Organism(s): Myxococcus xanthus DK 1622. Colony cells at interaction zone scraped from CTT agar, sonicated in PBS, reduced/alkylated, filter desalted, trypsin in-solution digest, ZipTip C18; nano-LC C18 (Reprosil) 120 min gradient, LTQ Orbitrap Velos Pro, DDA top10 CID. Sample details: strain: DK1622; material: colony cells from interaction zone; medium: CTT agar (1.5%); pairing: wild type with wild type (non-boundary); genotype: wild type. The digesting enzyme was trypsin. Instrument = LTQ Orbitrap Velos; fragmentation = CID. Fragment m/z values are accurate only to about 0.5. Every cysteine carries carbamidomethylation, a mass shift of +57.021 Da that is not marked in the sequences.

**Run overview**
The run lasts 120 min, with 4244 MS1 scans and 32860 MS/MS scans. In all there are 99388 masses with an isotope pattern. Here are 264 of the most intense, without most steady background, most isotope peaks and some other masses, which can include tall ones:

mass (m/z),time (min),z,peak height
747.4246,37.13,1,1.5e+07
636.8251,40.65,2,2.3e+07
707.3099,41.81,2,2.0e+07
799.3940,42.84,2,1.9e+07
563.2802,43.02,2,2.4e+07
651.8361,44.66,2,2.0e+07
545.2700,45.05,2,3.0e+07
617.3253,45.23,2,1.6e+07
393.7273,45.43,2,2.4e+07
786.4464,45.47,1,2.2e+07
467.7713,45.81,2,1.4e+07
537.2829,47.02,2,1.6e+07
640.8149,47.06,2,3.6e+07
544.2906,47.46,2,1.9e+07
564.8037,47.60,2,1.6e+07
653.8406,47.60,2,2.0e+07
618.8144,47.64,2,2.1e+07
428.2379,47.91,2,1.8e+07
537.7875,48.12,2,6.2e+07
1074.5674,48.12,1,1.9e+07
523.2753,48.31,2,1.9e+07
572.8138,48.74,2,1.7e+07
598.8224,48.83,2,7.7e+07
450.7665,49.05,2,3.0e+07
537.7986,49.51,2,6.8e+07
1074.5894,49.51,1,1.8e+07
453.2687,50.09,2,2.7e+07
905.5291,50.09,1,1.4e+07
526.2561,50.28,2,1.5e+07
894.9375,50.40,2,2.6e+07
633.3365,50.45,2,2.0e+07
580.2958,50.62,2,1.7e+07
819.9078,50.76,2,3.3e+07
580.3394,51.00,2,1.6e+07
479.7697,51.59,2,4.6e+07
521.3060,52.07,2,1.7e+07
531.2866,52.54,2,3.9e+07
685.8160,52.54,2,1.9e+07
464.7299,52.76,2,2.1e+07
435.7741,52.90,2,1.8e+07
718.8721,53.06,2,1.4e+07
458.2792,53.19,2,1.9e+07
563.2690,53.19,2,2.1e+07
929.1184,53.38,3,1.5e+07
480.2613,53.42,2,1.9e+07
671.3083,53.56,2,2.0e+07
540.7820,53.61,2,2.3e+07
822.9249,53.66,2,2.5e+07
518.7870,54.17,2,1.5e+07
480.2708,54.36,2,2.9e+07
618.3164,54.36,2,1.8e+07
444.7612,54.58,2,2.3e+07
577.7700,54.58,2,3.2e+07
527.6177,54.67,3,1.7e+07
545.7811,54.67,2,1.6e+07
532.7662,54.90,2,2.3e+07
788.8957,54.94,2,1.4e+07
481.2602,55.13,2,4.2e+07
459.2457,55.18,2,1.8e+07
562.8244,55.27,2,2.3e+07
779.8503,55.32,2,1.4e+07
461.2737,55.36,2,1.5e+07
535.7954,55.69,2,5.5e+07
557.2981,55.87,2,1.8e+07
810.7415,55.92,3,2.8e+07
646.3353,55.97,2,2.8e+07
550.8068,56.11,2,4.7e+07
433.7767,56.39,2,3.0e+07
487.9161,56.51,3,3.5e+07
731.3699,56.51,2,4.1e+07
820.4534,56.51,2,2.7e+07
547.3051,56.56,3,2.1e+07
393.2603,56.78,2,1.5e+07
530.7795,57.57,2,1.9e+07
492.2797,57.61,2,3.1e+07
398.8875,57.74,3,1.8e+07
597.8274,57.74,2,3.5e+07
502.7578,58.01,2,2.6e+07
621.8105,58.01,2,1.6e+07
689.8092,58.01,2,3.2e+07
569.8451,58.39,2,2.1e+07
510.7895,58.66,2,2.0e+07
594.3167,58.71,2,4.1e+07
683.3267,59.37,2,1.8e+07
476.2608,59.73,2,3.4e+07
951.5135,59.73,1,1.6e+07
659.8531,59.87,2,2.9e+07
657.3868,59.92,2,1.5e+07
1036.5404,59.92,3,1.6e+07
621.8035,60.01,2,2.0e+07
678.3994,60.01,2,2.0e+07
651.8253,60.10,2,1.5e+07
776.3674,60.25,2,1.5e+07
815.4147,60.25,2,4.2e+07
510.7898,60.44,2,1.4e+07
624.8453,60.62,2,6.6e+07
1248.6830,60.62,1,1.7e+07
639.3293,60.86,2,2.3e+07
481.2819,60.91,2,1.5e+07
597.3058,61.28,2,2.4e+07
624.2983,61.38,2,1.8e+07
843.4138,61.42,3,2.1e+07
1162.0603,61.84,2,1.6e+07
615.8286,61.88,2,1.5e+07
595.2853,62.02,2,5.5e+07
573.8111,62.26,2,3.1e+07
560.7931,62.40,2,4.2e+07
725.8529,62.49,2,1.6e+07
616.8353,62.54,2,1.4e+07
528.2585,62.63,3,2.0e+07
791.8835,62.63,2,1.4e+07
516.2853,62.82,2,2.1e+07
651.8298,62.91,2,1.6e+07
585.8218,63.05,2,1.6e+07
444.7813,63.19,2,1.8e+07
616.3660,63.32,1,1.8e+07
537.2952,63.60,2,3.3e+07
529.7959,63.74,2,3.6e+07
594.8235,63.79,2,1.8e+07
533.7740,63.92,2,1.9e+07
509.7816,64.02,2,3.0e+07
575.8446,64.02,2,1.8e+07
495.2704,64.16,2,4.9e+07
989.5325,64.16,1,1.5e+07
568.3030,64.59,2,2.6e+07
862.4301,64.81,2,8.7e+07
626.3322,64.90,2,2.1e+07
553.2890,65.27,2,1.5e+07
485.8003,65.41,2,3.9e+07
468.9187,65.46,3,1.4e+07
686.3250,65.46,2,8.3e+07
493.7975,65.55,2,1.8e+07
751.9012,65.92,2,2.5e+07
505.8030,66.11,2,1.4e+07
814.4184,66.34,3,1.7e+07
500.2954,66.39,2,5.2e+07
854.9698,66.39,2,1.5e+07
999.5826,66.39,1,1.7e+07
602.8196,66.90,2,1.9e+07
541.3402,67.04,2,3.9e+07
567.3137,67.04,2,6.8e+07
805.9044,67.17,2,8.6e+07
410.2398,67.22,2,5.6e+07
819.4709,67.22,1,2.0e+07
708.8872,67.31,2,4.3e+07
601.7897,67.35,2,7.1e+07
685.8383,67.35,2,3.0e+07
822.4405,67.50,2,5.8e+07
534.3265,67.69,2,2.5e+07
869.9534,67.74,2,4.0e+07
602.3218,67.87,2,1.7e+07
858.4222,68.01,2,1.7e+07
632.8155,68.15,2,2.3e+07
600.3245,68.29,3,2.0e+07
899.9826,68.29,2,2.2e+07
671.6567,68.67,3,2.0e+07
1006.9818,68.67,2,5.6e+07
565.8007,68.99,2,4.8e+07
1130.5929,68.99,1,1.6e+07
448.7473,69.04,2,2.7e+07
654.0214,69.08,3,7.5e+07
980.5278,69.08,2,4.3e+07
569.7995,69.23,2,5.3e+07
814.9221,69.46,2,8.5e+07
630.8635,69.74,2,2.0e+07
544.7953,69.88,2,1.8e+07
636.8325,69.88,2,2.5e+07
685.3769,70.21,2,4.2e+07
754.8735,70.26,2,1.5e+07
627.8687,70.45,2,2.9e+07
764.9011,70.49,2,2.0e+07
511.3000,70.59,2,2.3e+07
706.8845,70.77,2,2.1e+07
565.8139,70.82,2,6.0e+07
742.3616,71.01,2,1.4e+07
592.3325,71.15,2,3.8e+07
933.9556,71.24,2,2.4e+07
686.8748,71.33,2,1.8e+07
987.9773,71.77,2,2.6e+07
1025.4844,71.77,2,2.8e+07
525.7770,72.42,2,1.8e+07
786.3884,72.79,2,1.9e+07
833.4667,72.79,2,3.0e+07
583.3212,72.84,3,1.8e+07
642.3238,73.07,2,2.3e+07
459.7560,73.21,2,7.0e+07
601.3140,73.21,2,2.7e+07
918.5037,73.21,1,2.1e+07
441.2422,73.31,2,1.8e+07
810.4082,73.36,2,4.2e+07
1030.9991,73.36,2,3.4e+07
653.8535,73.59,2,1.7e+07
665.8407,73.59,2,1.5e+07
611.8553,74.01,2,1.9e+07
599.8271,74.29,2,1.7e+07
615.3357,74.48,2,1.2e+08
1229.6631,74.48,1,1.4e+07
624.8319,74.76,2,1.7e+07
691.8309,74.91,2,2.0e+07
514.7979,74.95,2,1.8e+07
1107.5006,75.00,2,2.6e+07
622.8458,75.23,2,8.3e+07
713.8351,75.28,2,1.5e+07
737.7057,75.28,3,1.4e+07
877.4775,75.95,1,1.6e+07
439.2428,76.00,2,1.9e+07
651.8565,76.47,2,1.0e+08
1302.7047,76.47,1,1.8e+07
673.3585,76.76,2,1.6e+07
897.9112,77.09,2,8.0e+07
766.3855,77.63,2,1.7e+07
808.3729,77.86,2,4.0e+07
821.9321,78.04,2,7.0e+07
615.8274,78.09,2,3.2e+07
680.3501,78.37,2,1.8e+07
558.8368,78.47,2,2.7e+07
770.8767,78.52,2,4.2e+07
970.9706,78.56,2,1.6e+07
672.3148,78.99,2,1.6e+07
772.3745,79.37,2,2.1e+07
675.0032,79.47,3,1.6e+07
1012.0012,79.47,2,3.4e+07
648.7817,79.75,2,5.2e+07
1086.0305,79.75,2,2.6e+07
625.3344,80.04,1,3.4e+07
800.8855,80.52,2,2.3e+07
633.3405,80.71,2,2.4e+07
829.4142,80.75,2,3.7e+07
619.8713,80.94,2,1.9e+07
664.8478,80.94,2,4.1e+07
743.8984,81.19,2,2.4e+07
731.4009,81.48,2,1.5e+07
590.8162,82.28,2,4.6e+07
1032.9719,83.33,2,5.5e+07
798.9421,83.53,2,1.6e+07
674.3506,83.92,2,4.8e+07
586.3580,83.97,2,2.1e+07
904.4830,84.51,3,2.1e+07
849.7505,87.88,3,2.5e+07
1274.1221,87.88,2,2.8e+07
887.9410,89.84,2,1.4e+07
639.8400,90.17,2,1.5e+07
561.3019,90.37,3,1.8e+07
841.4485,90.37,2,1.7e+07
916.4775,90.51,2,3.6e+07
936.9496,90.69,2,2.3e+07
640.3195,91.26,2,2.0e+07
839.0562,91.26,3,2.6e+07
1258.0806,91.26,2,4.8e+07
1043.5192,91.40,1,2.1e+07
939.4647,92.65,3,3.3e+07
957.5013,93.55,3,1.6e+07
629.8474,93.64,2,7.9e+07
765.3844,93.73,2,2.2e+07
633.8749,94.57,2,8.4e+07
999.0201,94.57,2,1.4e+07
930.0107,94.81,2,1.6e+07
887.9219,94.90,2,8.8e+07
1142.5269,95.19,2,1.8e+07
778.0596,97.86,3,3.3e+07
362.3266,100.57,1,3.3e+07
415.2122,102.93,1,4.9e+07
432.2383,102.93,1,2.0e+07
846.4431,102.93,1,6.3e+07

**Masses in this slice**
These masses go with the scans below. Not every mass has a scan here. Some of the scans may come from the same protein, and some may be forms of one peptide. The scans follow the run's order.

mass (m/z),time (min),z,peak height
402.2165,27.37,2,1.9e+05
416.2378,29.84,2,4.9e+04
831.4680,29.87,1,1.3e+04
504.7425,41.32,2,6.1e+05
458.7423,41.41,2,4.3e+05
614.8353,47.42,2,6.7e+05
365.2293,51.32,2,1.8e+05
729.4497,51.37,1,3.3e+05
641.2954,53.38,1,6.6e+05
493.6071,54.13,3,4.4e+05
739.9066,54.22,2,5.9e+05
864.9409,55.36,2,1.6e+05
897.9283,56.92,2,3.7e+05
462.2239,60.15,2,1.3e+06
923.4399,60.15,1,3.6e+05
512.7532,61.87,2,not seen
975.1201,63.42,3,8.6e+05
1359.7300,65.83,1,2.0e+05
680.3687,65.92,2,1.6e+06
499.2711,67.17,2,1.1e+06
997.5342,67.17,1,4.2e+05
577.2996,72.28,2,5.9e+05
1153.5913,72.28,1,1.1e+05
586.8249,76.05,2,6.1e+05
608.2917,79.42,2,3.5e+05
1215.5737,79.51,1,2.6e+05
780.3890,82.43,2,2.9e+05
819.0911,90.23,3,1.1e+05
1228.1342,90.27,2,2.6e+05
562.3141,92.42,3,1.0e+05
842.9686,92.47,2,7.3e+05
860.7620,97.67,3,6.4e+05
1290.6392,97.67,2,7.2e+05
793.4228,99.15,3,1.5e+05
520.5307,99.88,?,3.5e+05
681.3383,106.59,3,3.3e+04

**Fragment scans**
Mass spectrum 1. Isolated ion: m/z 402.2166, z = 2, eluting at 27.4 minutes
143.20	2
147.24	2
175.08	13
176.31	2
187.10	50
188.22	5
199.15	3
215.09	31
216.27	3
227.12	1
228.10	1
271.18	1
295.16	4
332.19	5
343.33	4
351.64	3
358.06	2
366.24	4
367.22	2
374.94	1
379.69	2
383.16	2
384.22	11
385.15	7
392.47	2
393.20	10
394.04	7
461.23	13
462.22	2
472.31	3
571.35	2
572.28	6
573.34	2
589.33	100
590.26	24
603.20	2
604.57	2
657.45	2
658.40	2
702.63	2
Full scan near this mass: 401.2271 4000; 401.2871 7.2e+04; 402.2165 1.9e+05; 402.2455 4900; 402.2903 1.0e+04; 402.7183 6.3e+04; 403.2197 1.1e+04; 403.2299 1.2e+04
Candidate: TLQEGQK (confidence 99%)
Source protein: a variant or close relative of Cold-shock protein CspE (cspE, Q1CZK1)
Ion assignments: 332.19 [y3+] | 461.23 [y4+] | 589.33 [y5+] | 295.16 [y5++] | 215.09 [b2+] | 343.33 [b3+] | 472.31 [b4+] | 657.45 [b6+] | 571.35 [y5-H2O+] | 572.28 [y5-NH3+] | 187.10 [a2+] | 393.20 [prec-H2O++] | 462.22 [y4+ 13C] | 573.34 [y5-NH3+ 13C] | 590.26 [y5+ 13C]

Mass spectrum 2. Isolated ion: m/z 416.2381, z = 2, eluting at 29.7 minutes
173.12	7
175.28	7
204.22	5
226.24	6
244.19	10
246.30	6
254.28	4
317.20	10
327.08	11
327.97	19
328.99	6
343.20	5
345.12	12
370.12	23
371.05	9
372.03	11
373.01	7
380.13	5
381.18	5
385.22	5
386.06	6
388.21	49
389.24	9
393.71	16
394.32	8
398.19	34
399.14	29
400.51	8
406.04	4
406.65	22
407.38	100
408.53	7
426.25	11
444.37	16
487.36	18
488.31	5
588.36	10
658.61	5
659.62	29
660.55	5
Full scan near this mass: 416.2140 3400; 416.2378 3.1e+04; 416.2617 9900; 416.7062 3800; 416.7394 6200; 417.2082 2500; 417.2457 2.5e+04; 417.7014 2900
Candidate: ATATVAAAR (confidence 99%)
Source protein: Cyclic nucleotide-binding domain protein (MXAN_2521, Q1D9D3)
Ion assignments: 175.28 [y1+] | 246.30 [y2+] | 317.20 [y3+] | 388.21 [y4+] | 487.36 [y5+] | 588.36 [y6+] | 173.12 [b2+] | 244.19 [b3+] | 345.12 [b4+] | 444.37 [b5+] | 226.24 [b3-H2O+] | 426.25 [b5-H2O+] | 407.38 [prec-H2O++] | 389.24 [y4+ 13C] | 488.31 [y5+ 13C]

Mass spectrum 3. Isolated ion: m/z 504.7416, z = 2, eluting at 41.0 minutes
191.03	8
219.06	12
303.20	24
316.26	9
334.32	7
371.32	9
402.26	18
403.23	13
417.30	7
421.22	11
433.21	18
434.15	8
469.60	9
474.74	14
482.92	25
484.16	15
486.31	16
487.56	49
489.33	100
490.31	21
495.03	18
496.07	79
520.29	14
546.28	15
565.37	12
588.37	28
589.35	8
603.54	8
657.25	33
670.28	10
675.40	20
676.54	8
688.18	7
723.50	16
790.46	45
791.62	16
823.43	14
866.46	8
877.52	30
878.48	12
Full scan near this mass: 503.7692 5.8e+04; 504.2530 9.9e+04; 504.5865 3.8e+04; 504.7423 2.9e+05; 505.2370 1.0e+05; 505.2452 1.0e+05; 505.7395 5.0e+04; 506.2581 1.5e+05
Candidate: MSDSVSVGAR (confidence 99%)
Source protein: Outer membrane protein beta-barrel domain-containing protein (MXAN_2466, Q1D9I7)
Ion assignments: 303.20 [y3+] | 402.26 [y4+] | 489.33 [y5+] | 588.37 [y6+] | 675.40 [y7+] | 790.46 [y8+] | 877.52 [y9+] | 219.06 [b2+] | 334.32 [b3+] | 421.22 [b4+] | 520.29 [b5+] | 688.18 [b7-H2O+] | 191.03 [a2+] | 496.07 [prec-H2O++] | 490.31 [y5+ 13C] | 589.35 [y6+ 13C] | 676.54 [y7+ 13C] | 791.62 [y8+ 13C] | 878.48 [y9+ 13C]

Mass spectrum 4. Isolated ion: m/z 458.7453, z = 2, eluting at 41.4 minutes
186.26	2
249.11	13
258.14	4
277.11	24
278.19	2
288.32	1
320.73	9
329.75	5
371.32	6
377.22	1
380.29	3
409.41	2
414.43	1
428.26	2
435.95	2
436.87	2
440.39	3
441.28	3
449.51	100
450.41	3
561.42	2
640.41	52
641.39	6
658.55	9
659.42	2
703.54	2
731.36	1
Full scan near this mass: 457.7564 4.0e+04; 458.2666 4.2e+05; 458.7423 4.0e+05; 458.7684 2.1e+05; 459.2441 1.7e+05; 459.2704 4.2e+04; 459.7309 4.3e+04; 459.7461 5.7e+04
Candidate: unidentified

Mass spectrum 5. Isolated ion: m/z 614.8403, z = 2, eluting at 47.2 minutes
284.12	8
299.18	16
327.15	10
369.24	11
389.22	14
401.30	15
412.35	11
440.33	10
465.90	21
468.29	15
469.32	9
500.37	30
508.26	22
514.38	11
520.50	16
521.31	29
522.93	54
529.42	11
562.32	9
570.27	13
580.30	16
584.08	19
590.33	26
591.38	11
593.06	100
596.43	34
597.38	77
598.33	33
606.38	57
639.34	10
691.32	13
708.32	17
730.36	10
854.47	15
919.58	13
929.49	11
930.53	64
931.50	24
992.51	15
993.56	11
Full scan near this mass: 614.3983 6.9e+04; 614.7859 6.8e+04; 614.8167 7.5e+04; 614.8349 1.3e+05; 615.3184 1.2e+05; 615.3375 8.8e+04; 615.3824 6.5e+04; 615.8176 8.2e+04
Candidate: IANPSGVGSGTLR (confidence 35%); something unlisted (confidence 65%)
Source protein: P/Homo B domain-containing protein (MXAN_2851, Q1D8G1), if the peptide is right
Ion assignments: 389.22 [y3+] | 590.33 [y6+] | 930.53 [y10+] | 465.90 [y10++] | 522.93 [y11++] | 299.18 [b3+] | 639.34 [b7+] | 591.38 [y6+ 13C] | 931.50 [y10+ 13C]

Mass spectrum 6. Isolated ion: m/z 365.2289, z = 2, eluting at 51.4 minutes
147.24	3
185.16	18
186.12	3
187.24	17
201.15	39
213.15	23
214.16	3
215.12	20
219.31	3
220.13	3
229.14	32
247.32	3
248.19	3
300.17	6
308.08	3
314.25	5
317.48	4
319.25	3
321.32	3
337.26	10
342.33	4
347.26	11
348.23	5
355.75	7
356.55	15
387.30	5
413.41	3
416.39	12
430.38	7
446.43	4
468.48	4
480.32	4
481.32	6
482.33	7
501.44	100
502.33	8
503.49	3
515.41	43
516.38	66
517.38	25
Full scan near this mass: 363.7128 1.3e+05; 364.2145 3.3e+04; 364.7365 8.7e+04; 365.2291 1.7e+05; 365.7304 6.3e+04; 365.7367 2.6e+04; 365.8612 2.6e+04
Candidate: DIAIAVK (confidence 85%); something unlisted (confidence 15%)
Source protein: Probable transcriptional regulatory protein MXAN_7062 (MXAN_7062, Q1CWP8)
Ion assignments: 147.24 [y1+] | 430.38 [y4+] | 501.44 [y5+] | 229.14 [b2+] | 201.15 [a2+] | 356.55 [prec-H2O++] | 502.33 [y5+ 13C]

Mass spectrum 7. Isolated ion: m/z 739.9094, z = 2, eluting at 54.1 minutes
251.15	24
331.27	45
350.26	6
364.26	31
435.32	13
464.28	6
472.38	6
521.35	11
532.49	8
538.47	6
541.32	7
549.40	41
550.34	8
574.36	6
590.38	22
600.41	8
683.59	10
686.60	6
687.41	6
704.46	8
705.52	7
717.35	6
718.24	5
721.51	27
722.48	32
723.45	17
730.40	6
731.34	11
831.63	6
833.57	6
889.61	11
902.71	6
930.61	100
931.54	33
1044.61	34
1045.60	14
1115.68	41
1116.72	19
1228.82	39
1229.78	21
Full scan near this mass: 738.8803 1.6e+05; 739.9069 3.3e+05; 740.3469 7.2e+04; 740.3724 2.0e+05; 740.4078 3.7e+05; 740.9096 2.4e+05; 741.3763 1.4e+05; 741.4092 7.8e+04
Candidate: LHIANPSGVGSGTLR (confidence 99%)
Source protein: P/Homo B domain-containing protein (MXAN_2851, Q1D8G1)
Ion assignments: 590.38 [y6+] | 833.57 [y9+] | 930.61 [y10+] | 1044.61 [y11+] | 1115.68 [y12+] | 1228.82 [y13+] | 683.59 [y14++] | 251.15 [b2+] | 364.26 [b3+] | 435.32 [b4+] | 549.40 [b5+] | 889.61 [b9+] | 532.49 [b5-NH3+] | 521.35 [a5+] | 550.34 [b5+ 13C] | 931.54 [y10+ 13C] | 1045.60 [y11+ 13C] | 1116.72 [y12+ 13C] | 1229.78 [y13+ 13C]

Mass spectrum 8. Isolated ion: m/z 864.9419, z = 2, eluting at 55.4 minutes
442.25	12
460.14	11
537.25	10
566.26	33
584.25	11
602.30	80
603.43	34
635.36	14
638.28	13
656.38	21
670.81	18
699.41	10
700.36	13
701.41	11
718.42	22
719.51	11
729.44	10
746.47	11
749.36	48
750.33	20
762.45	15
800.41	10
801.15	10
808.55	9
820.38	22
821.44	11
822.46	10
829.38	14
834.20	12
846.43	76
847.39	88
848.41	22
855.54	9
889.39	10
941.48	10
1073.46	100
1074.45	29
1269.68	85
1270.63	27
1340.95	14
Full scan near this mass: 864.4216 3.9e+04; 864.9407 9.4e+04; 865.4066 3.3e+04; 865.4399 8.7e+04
Candidate: SSTIAPVPSPSQSSDLR (confidence 90%)
Source protein: Metallo-beta-lactamase family protein (MXAN_1578, Q1DBZ3)
Ion assignments: 889.39 [y8+] | 1073.46 [y10+] | 537.25 [y10++] | 1269.68 [y12+] | 635.36 [y12++] | 670.81 [y13++] | 460.14 [b5+] | 656.38 [b7+] | 442.25 [b5-H2O+] | 638.28 [b7-H2O+] | 1074.45 [y10+ 13C] | 1270.63 [y12+ 13C]

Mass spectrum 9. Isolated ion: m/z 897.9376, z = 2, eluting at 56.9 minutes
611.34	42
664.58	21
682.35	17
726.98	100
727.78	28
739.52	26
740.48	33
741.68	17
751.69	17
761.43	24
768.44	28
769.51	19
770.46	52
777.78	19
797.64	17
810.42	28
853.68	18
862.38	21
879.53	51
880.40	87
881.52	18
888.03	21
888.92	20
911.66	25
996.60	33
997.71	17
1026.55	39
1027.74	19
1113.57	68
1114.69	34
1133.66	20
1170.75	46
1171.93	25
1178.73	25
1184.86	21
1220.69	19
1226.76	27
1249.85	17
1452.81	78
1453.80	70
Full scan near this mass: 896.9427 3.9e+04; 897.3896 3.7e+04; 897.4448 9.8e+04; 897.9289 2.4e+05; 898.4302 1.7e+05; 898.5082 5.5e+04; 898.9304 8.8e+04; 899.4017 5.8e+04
Candidate: LAASPELSDTAQYDGTR (confidence 90%)
Source protein: Metallo-beta-lactamase family protein (MXAN_1578, Q1DBZ3)
Ion assignments: 611.34 [y5+] | 739.52 [y6+] | 810.42 [y7+] | 911.66 [y8+] | 1026.55 [y9+] | 1113.57 [y10+] | 1226.76 [y11+] | 1452.81 [y13+] | 726.98 [y13++] | 770.46 [y14++] | 682.35 [b7+] | 1184.86 [b12+] | 664.58 [b7-H2O+] | 1027.74 [y9+ 13C] | 1114.69 [y10+ 13C] | 1453.80 [y13+ 13C]

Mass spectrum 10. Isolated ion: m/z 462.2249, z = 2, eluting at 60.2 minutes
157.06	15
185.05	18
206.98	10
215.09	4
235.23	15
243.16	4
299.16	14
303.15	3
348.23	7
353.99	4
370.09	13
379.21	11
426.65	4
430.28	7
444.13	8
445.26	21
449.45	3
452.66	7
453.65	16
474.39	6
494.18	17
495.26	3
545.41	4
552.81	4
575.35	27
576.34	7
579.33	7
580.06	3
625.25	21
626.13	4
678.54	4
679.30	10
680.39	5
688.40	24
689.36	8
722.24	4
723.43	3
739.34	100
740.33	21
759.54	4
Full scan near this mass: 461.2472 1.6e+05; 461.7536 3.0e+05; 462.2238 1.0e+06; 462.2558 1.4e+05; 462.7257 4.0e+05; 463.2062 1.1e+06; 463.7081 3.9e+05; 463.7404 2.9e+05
Candidate: AINMDGFR (confidence 99%)
Source protein: Cold-shock protein CspE (cspE, Q1CZK1)
Ion assignments: 379.21 [y3+] | 494.18 [y4+] | 625.25 [y5+] | 739.34 [y6+] | 370.09 [y6++] | 426.65 [y7++] | 185.05 [b2+] | 299.16 [b3+] | 430.28 [b4+] | 722.24 [y6-NH3+] | 157.06 [y1-H2O+ or a2+] | 495.26 [y4+ 13C] | 626.13 [y5+ 13C] | 740.33 [y6+ 13C]

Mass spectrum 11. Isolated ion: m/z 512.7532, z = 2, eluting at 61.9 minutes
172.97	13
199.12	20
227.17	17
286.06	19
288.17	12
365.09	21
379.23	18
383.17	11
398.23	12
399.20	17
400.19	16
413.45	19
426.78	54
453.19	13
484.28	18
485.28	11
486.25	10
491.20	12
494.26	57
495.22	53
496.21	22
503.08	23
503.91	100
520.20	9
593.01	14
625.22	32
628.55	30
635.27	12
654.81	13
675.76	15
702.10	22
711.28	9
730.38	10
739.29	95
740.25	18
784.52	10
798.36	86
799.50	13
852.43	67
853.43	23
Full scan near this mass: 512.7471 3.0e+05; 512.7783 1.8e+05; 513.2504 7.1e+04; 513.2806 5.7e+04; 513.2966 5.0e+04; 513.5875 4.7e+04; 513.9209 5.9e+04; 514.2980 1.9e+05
Against scan 10, this peptide measures about 101.06 Da heavier. Shared peaks include that scan's y3+, y4+, y5+, y6+ and y7++. Moved by the same mass: that scan's b2+ to 286.06 (b3+ here).
Candidate: TAINMDGFR (confidence 90%)
Source protein: Cold-shock protein CspE (cspE, Q1CZK1)
Ion assignments: 379.23 [y3+] | 494.26 [y4+] | 625.22 [y5+] | 739.29 [y6+] | 852.43 [y7+] | 426.78 [y7++] | 172.97 [b2+] | 286.06 [b3+] | 383.17 [b4-NH3+] | 503.91 [prec-H2O++] | 740.25 [y6+ 13C] | 853.43 [y7+ 13C]

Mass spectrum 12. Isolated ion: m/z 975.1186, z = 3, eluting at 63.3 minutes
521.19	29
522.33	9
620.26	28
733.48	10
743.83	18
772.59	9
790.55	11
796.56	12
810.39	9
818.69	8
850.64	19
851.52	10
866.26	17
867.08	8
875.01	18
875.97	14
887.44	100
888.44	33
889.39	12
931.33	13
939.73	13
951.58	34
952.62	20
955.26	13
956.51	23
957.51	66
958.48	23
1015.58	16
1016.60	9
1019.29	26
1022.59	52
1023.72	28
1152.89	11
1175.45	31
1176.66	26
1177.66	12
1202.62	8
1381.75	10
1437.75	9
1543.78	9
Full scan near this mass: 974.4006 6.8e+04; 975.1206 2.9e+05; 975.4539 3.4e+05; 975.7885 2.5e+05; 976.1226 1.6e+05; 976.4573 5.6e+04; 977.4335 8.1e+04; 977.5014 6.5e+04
Candidate: VHTQLAAEGDPCTGPTLCQPGLVCEGR (confidence 90%)
Source protein: P/Homo B domain-containing protein (MXAN_2851, Q1D8G1)
Ion assignments: 521.19 [y4+] | 620.26 [y5+] | 733.48 [y6+] | 790.55 [y7+] | 887.44 [y8+] | 1015.58 [y9+] | 1175.45 [y10+] | 743.83 [y13++] | 1543.78 [y14+] | 772.59 [y14++] | 951.58 [y17++] | 850.64 [b8+] | 1022.59 [b10+] | 1437.75 [b14+] | 818.69 [b16++] | 875.01 [b17++] | 955.26 [b18++] | 1019.29 [b19++] | 1152.89 [b22++] | 522.33 [y4+ 13C] | 851.52 [b8+ 13C] | 888.44 [y8+ 13C] | 1016.60 [y9+ 13C] | 1023.72 [b10+ 13C]

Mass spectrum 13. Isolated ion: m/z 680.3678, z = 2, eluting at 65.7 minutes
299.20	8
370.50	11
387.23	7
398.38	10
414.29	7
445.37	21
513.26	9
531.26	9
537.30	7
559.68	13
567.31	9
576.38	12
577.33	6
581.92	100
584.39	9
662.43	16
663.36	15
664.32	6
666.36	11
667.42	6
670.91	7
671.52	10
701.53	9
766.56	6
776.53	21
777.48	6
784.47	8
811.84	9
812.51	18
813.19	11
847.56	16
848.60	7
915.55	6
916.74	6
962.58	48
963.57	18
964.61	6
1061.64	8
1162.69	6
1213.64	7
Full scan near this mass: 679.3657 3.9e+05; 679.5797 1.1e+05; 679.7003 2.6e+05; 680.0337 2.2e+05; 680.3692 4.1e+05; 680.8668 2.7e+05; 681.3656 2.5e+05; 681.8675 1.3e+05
Candidate: LANVDAVTMGQLK (confidence 99%)
Source protein: P/Homo B domain-containing protein (MXAN_2851, Q1D8G1)
Ion assignments: 445.37 [y4+] | 576.38 [y5+] | 776.53 [y7+] | 847.56 [y8+] | 962.58 [y9+] | 1061.64 [y10+] | 531.26 [y10++] | 299.20 [b3+] | 398.38 [b4+] | 513.26 [b5+] | 584.39 [b6+] | 784.47 [b8+] | 915.55 [b9+] | 1213.64 [b12+] | 567.31 [b6-NH3+] | 666.36 [b7-NH3+] | 766.56 [b8-H2O+] | 671.52 [prec-H2O++] | 577.33 [y5+ 13C] | 667.42 [b7-NH3+ 13C] | 777.48 [y7+ 13C] | 848.60 [y8+ 13C] | 963.57 [y9+ 13C]

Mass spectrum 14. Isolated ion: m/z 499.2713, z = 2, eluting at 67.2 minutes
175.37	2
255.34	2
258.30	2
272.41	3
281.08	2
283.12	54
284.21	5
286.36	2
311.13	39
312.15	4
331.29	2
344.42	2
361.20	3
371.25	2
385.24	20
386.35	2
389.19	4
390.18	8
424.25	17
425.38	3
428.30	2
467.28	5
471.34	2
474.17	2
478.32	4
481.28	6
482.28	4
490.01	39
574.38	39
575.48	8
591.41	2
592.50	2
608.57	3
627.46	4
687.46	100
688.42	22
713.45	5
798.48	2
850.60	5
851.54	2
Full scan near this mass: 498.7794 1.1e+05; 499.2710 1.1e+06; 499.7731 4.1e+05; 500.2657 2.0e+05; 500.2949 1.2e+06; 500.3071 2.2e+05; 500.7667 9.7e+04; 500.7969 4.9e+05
Candidate: FYIALNEK (confidence 99%)
Source protein: Outer membrane protein beta-barrel domain-containing protein (MXAN_2466, Q1D9I7)
Ion assignments: 390.18 [y3+] | 574.38 [y5+] | 687.46 [y6+] | 344.42 [y6++] | 850.60 [y7+] | 311.13 [b2+] | 424.25 [b3+] | 608.57 [b5+] | 258.30 [y2-H2O+] | 283.12 [a2+] | 467.28 [a4+] | 490.01 [prec-H2O++] | 425.38 [b3+ 13C] | 575.48 [y5+ 13C] | 688.42 [y6+ 13C]

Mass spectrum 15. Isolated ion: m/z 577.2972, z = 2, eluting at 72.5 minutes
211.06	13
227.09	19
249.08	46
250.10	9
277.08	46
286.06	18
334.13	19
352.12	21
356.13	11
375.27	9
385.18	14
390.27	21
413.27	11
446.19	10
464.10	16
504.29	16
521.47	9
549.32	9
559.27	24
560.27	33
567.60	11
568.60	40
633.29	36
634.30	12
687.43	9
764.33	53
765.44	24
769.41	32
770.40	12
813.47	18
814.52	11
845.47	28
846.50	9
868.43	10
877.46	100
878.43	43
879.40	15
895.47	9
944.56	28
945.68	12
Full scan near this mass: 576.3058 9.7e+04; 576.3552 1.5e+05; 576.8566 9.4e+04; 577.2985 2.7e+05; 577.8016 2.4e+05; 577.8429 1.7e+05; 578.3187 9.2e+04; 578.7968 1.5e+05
Candidate: YLLMEESIR (confidence 99%)
Source protein: Outer membrane protein beta-barrel domain-containing protein (MXAN_2466, Q1D9I7)
Ion assignments: 375.27 [y3+] | 504.29 [y4+] | 633.29 [y5+] | 764.33 [y6+] | 877.46 [y7+] | 277.08 [b2+] | 390.27 [b3+] | 249.08 [a2+] | 568.60 [prec-H2O++] | 634.30 [y5+ 13C] | 765.44 [y6+ 13C] | 878.43 [y7+ 13C]

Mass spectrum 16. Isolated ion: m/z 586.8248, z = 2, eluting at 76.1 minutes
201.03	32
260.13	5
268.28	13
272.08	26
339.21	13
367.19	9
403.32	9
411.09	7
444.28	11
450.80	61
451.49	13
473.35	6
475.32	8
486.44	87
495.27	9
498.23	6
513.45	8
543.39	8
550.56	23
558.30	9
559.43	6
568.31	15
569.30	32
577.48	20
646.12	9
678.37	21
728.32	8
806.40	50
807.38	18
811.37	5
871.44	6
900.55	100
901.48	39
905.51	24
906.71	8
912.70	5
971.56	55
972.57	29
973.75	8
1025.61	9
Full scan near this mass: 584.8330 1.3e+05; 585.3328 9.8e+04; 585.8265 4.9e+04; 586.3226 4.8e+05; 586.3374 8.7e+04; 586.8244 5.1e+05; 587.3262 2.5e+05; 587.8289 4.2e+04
Candidate: GPLVQQFLDR (confidence 98%)
Source protein: Metallo-beta-lactamase family protein (MXAN_1578, Q1DBZ3)
Ion assignments: 403.32 [y3+] | 678.37 [y5+] | 806.40 [y6+] | 905.51 [y7+] | 558.30 [y9++] | 268.28 [b3+] | 367.19 [b4+] | 495.27 [b5+] | 272.08 [y2-H2O+] | 444.28 [y7-H2O++] | 339.21 [a4+] | 807.38 [y6+ 13C]

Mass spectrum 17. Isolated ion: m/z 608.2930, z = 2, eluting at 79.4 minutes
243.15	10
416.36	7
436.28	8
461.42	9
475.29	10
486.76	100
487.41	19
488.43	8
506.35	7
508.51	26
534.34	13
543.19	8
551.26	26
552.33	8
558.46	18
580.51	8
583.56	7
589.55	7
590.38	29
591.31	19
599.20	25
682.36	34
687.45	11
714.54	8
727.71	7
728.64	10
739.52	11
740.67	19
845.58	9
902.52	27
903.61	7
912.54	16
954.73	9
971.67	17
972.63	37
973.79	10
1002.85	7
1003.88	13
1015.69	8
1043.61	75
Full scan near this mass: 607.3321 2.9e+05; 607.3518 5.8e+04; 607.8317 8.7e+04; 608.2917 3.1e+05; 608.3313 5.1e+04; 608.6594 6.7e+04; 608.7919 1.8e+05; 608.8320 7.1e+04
Candidate: LSLGYMDFNR (confidence 99%)
Source protein: Outer membrane protein beta-barrel domain-containing protein (MXAN_2466, Q1D9I7)
Ion assignments: 436.28 [y3+] | 551.26 [y4+] | 682.36 [y5+] | 845.58 [y6+] | 902.52 [y7+] | 1015.69 [y8+] | 508.51 [y8++] | 534.34 [b5+] | 506.35 [a5+] | 599.20 [prec-H2O++] | 552.33 [y4+ 13C] | 903.61 [y7+ 13C]

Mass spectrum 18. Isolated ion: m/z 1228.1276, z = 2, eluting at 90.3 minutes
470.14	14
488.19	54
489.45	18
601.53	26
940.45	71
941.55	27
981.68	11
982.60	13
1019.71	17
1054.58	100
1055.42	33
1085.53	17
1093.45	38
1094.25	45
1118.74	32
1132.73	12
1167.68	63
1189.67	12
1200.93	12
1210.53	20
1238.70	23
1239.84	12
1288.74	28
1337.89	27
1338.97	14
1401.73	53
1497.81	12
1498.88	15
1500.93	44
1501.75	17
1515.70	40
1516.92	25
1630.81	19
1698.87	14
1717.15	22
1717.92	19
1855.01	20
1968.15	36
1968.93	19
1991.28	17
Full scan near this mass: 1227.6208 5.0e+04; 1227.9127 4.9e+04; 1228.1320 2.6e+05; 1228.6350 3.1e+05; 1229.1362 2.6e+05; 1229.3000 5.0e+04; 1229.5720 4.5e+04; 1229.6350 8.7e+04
Candidate: GLVPVSADSEYVALNPIELPEDK (confidence 90%)
Source protein: Probable transcriptional regulatory protein MXAN_7062 (MXAN_7062, Q1CWP8)
Ion assignments: 488.19 [y4+] | 601.53 [y5+] | 940.45 [y8+] | 1054.58 [y9+] | 1167.68 [y10+] | 1238.70 [y11+] | 1337.89 [y12+] | 1500.93 [y13+] | 1717.15 [y15+] | 1093.45 [y20++] | 1118.74 [b11+] | 1288.74 [b13+] | 1401.73 [b14+] | 1515.70 [b15+] | 1855.01 [b18+] | 1968.15 [b19+] | 470.14 [y4-H2O+] | 1698.87 [y15-H2O+] | 1497.81 [b15-H2O+] | 1498.88 [b15-NH3+] | 1189.67 [a12+] | 941.55 [y8+ 13C] | 1055.42 [y9+ 13C] | 1239.84 [y11+ 13C] | 1338.97 [y12+ 13C] | 1501.75 [y13+ 13C]

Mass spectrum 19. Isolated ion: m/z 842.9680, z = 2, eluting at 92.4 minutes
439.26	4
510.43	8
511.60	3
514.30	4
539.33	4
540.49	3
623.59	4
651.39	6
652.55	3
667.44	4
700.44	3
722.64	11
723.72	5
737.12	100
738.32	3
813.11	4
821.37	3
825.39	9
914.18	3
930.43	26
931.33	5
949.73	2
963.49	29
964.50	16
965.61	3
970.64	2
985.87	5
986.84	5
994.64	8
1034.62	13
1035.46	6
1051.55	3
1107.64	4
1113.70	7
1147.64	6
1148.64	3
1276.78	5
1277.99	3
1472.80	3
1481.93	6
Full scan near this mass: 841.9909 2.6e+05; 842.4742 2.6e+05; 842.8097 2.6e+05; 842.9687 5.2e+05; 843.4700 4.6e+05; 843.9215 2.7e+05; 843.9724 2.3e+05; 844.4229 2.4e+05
Candidate: LVPVEIAPETFWVGK (confidence 99%)
Source protein: Metallo-beta-lactamase family protein (MXAN_1578, Q1DBZ3)
Ion assignments: 963.49 [y8+] | 1034.62 [y9+] | 1147.64 [y10+] | 1276.78 [y11+] | 1472.80 [y13+] | 737.12 [y13++] | 651.39 [b6+] | 722.64 [b7+] | 1481.93 [b13+] | 930.43 [b9-H2O+] | 510.43 [a5+] | 623.59 [a6+] | 652.55 [b6+ 13C] | 723.72 [b7+ 13C] | 931.33 [b9-H2O+ 13C] | 964.50 [y8+ 13C] | 1035.46 [y9+ 13C] | 1148.64 [y10+ 13C]

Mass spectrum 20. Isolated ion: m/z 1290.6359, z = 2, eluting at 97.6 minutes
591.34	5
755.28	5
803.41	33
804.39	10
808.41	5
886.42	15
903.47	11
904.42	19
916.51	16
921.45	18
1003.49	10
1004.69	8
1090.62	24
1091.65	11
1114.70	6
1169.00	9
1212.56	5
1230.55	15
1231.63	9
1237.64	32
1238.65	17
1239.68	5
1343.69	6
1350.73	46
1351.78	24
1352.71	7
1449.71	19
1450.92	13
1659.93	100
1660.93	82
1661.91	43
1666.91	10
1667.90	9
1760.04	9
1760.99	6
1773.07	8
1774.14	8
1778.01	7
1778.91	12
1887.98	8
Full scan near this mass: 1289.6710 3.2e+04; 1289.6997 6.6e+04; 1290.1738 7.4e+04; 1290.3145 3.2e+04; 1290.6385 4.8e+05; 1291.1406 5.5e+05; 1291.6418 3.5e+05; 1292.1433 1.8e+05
Candidate: NEYGTQDIPIVLFSSLPDDELSK (confidence 99%)
Source protein: Response regulator (MXAN_5688, Q1D0J7)
Ion assignments: 591.34 [y5+] | 803.41 [y7+] | 916.51 [y8+] | 1003.49 [y9+] | 1090.62 [y10+] | 1237.64 [y11+] | 1350.73 [y12+] | 1449.71 [y13+] | 1659.93 [y15+] | 1773.07 [y16+] | 1887.98 [y17+] | 1169.00 [y21++] | 808.41 [b7+] | 921.45 [b8+] | 1230.55 [b11+] | 1343.69 [b12+] | 1778.01 [b16+] | 903.47 [b8-H2O+] | 904.42 [b8-NH3+] | 1114.70 [b10-NH3+] | 1212.56 [b11-H2O+] | 1760.04 [b16-H2O+] | 804.39 [y7+ 13C] | 1004.69 [y9+ 13C] | 1091.65 [y10+ 13C] | 1231.63 [b11+ 13C] | 1238.65 [y11+ 13C] | 1351.78 [y12+ 13C] | 1660.93 [y15+ 13C] | 1774.14 [y16+ 13C]

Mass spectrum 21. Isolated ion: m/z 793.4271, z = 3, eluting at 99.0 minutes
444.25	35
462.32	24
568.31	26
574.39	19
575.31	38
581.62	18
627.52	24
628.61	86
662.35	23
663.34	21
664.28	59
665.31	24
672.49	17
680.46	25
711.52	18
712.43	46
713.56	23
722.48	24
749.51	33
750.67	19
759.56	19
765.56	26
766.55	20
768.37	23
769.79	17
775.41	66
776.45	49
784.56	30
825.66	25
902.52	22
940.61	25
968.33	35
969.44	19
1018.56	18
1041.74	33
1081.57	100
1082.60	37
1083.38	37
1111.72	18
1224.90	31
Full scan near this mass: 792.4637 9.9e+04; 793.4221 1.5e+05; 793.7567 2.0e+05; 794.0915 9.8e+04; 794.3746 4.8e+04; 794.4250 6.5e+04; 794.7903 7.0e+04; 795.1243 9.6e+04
Candidate: TLQTWRPDLILTDIHMPEAK (confidence 99%)
Source protein: Response regulator (MXAN_5688, Q1D0J7)
Ion assignments: 575.31 [y5+] | 712.43 [y6+] | 825.66 [y7+] | 940.61 [y8+] | 1041.74 [y9+] | 1018.56 [y17++] | 722.48 [y18+++] | 1111.72 [b9+] | 1224.90 [b10+] | 902.52 [b15++] | 444.25 [y4+ or b4+] | 968.33 [y16++ or b16++] | 713.56 [y6+ 13C]

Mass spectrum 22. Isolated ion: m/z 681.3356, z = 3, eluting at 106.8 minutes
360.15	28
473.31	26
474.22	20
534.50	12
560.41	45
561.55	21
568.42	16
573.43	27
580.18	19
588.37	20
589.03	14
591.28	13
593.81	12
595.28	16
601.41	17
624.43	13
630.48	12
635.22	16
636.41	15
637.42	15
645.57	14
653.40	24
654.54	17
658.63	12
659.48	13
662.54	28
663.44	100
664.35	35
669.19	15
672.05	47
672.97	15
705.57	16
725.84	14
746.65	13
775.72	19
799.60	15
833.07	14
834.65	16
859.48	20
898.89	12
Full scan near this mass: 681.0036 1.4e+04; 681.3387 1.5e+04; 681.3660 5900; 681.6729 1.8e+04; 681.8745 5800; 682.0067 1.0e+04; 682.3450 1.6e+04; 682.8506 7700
Candidate: unidentified

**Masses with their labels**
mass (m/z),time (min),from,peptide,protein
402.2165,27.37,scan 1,TLQEGQK,a variant or close relative of cspE
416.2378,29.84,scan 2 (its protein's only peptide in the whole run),ATATVAAAR,Cyclic nucleotide-binding domain protein (Q1D9D3) (rests on one peptide)
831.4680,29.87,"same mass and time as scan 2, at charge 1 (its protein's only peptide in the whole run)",ATATVAAAR,Cyclic nucleotide-binding domain protein (Q1D9D3) (rests on one peptide)
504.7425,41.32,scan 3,MSDSVSVGAR,Outer membrane protein beta-barrel domain-containing protein (Q1D9I7)
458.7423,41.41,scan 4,no label,-
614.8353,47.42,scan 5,IANPSGVGSGTLR (only a guess),"P/Homo B domain-containing protein (Q1D8G1), if the peptide is right"
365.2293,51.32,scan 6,DIAIAVK,MXAN_7062
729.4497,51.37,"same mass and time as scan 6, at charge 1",DIAIAVK,MXAN_7062
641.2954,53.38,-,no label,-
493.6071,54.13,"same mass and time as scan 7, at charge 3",LHIANPSGVGSGTLR,P/Homo B domain-containing protein (Q1D8G1)
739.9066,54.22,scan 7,LHIANPSGVGSGTLR,P/Homo B domain-containing protein (Q1D8G1)
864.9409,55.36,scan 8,SSTIAPVPSPSQSSDLR,Metallo-beta-lactamase family protein (Q1DBZ3)
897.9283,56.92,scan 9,LAASPELSDTAQYDGTR,Metallo-beta-lactamase family protein (Q1DBZ3)
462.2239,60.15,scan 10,AINMDGFR,cspE
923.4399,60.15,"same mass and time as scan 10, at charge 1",AINMDGFR,cspE
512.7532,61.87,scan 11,TAINMDGFR,cspE
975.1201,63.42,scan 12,VHTQLAAEGDPCTGPTLCQPGLVCEGR,P/Homo B domain-containing protein (Q1D8G1)
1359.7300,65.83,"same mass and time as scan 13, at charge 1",LANVDAVTMGQLK,P/Homo B domain-containing protein (Q1D8G1)
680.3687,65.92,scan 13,LANVDAVTMGQLK,P/Homo B domain-containing protein (Q1D8G1)
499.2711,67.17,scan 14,FYIALNEK,Outer membrane protein beta-barrel domain-containing protein (Q1D9I7)
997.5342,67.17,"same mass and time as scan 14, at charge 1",FYIALNEK,Outer membrane protein beta-barrel domain-containing protein (Q1D9I7)
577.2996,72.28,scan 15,YLLMEESIR,Outer membrane protein beta-barrel domain-containing protein (Q1D9I7)
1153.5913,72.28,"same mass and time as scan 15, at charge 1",YLLMEESIR,Outer membrane protein beta-barrel domain-containing protein (Q1D9I7)
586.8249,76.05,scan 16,GPLVQQFLDR,Metallo-beta-lactamase family protein (Q1DBZ3)
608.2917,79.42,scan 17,LSLGYMDFNR,Outer membrane protein beta-barrel domain-containing protein (Q1D9I7)
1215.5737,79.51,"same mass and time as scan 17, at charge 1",LSLGYMDFNR,Outer membrane protein beta-barrel domain-containing protein (Q1D9I7)
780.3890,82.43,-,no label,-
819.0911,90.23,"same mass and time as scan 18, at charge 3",GLVPVSADSEYVALNPIELPEDK,MXAN_7062
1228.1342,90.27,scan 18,GLVPVSADSEYVALNPIELPEDK,MXAN_7062
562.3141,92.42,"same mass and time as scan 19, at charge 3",LVPVEIAPETFWVGK,Metallo-beta-lactamase family protein (Q1DBZ3)
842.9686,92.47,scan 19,LVPVEIAPETFWVGK,Metallo-beta-lactamase family protein (Q1DBZ3)
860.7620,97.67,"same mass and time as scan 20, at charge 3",NEYGTQDIPIVLFSSLPDDELSK,Response regulator (Q1D0J7)
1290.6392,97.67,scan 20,NEYGTQDIPIVLFSSLPDDELSK,Response regulator (Q1D0J7)
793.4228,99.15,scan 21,TLQTWRPDLILTDIHMPEAK,Response regulator (Q1D0J7)
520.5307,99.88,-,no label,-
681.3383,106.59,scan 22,no label,-

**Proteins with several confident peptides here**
- Scans 1, 10 and 11: 3 peptides of Cold-shock protein CspE (cspE, Q1CZK1) or of its close relatives.
- Scans 3, 14, 15 and 17: 4 peptides of Outer membrane protein beta-barrel domain-containing protein (MXAN_2466, Q1D9I7). These scans cover residues 92-101, 156-164, 197-206 and 211-218 of its 233 residues.
- Scans 6 and 18: 2 peptides of Probable transcriptional regulatory protein MXAN_7062 (MXAN_7062, Q1CWP8). These scans cover residues 29-35 and 193-215 of its 240 residues.
- Scans 7, 12 and 13: 3 peptides of P/Homo B domain-containing protein (MXAN_2851, Q1D8G1). These scans cover residues 252-291 and 439-453 of its 464 residues. Scan 5 may belong here too.
- Scans 8, 9, 16 and 19: 4 peptides of Metallo-beta-lactamase family protein (MXAN_1578, Q1DBZ3). These scans cover residues 2-33, 250-259 and 305-321 of its 385 residues.
- Scans 20 and 21: 2 peptides of Response regulator (MXAN_5688, Q1D0J7). These scans cover residues 43-62 and 72-94 of its 127 residues.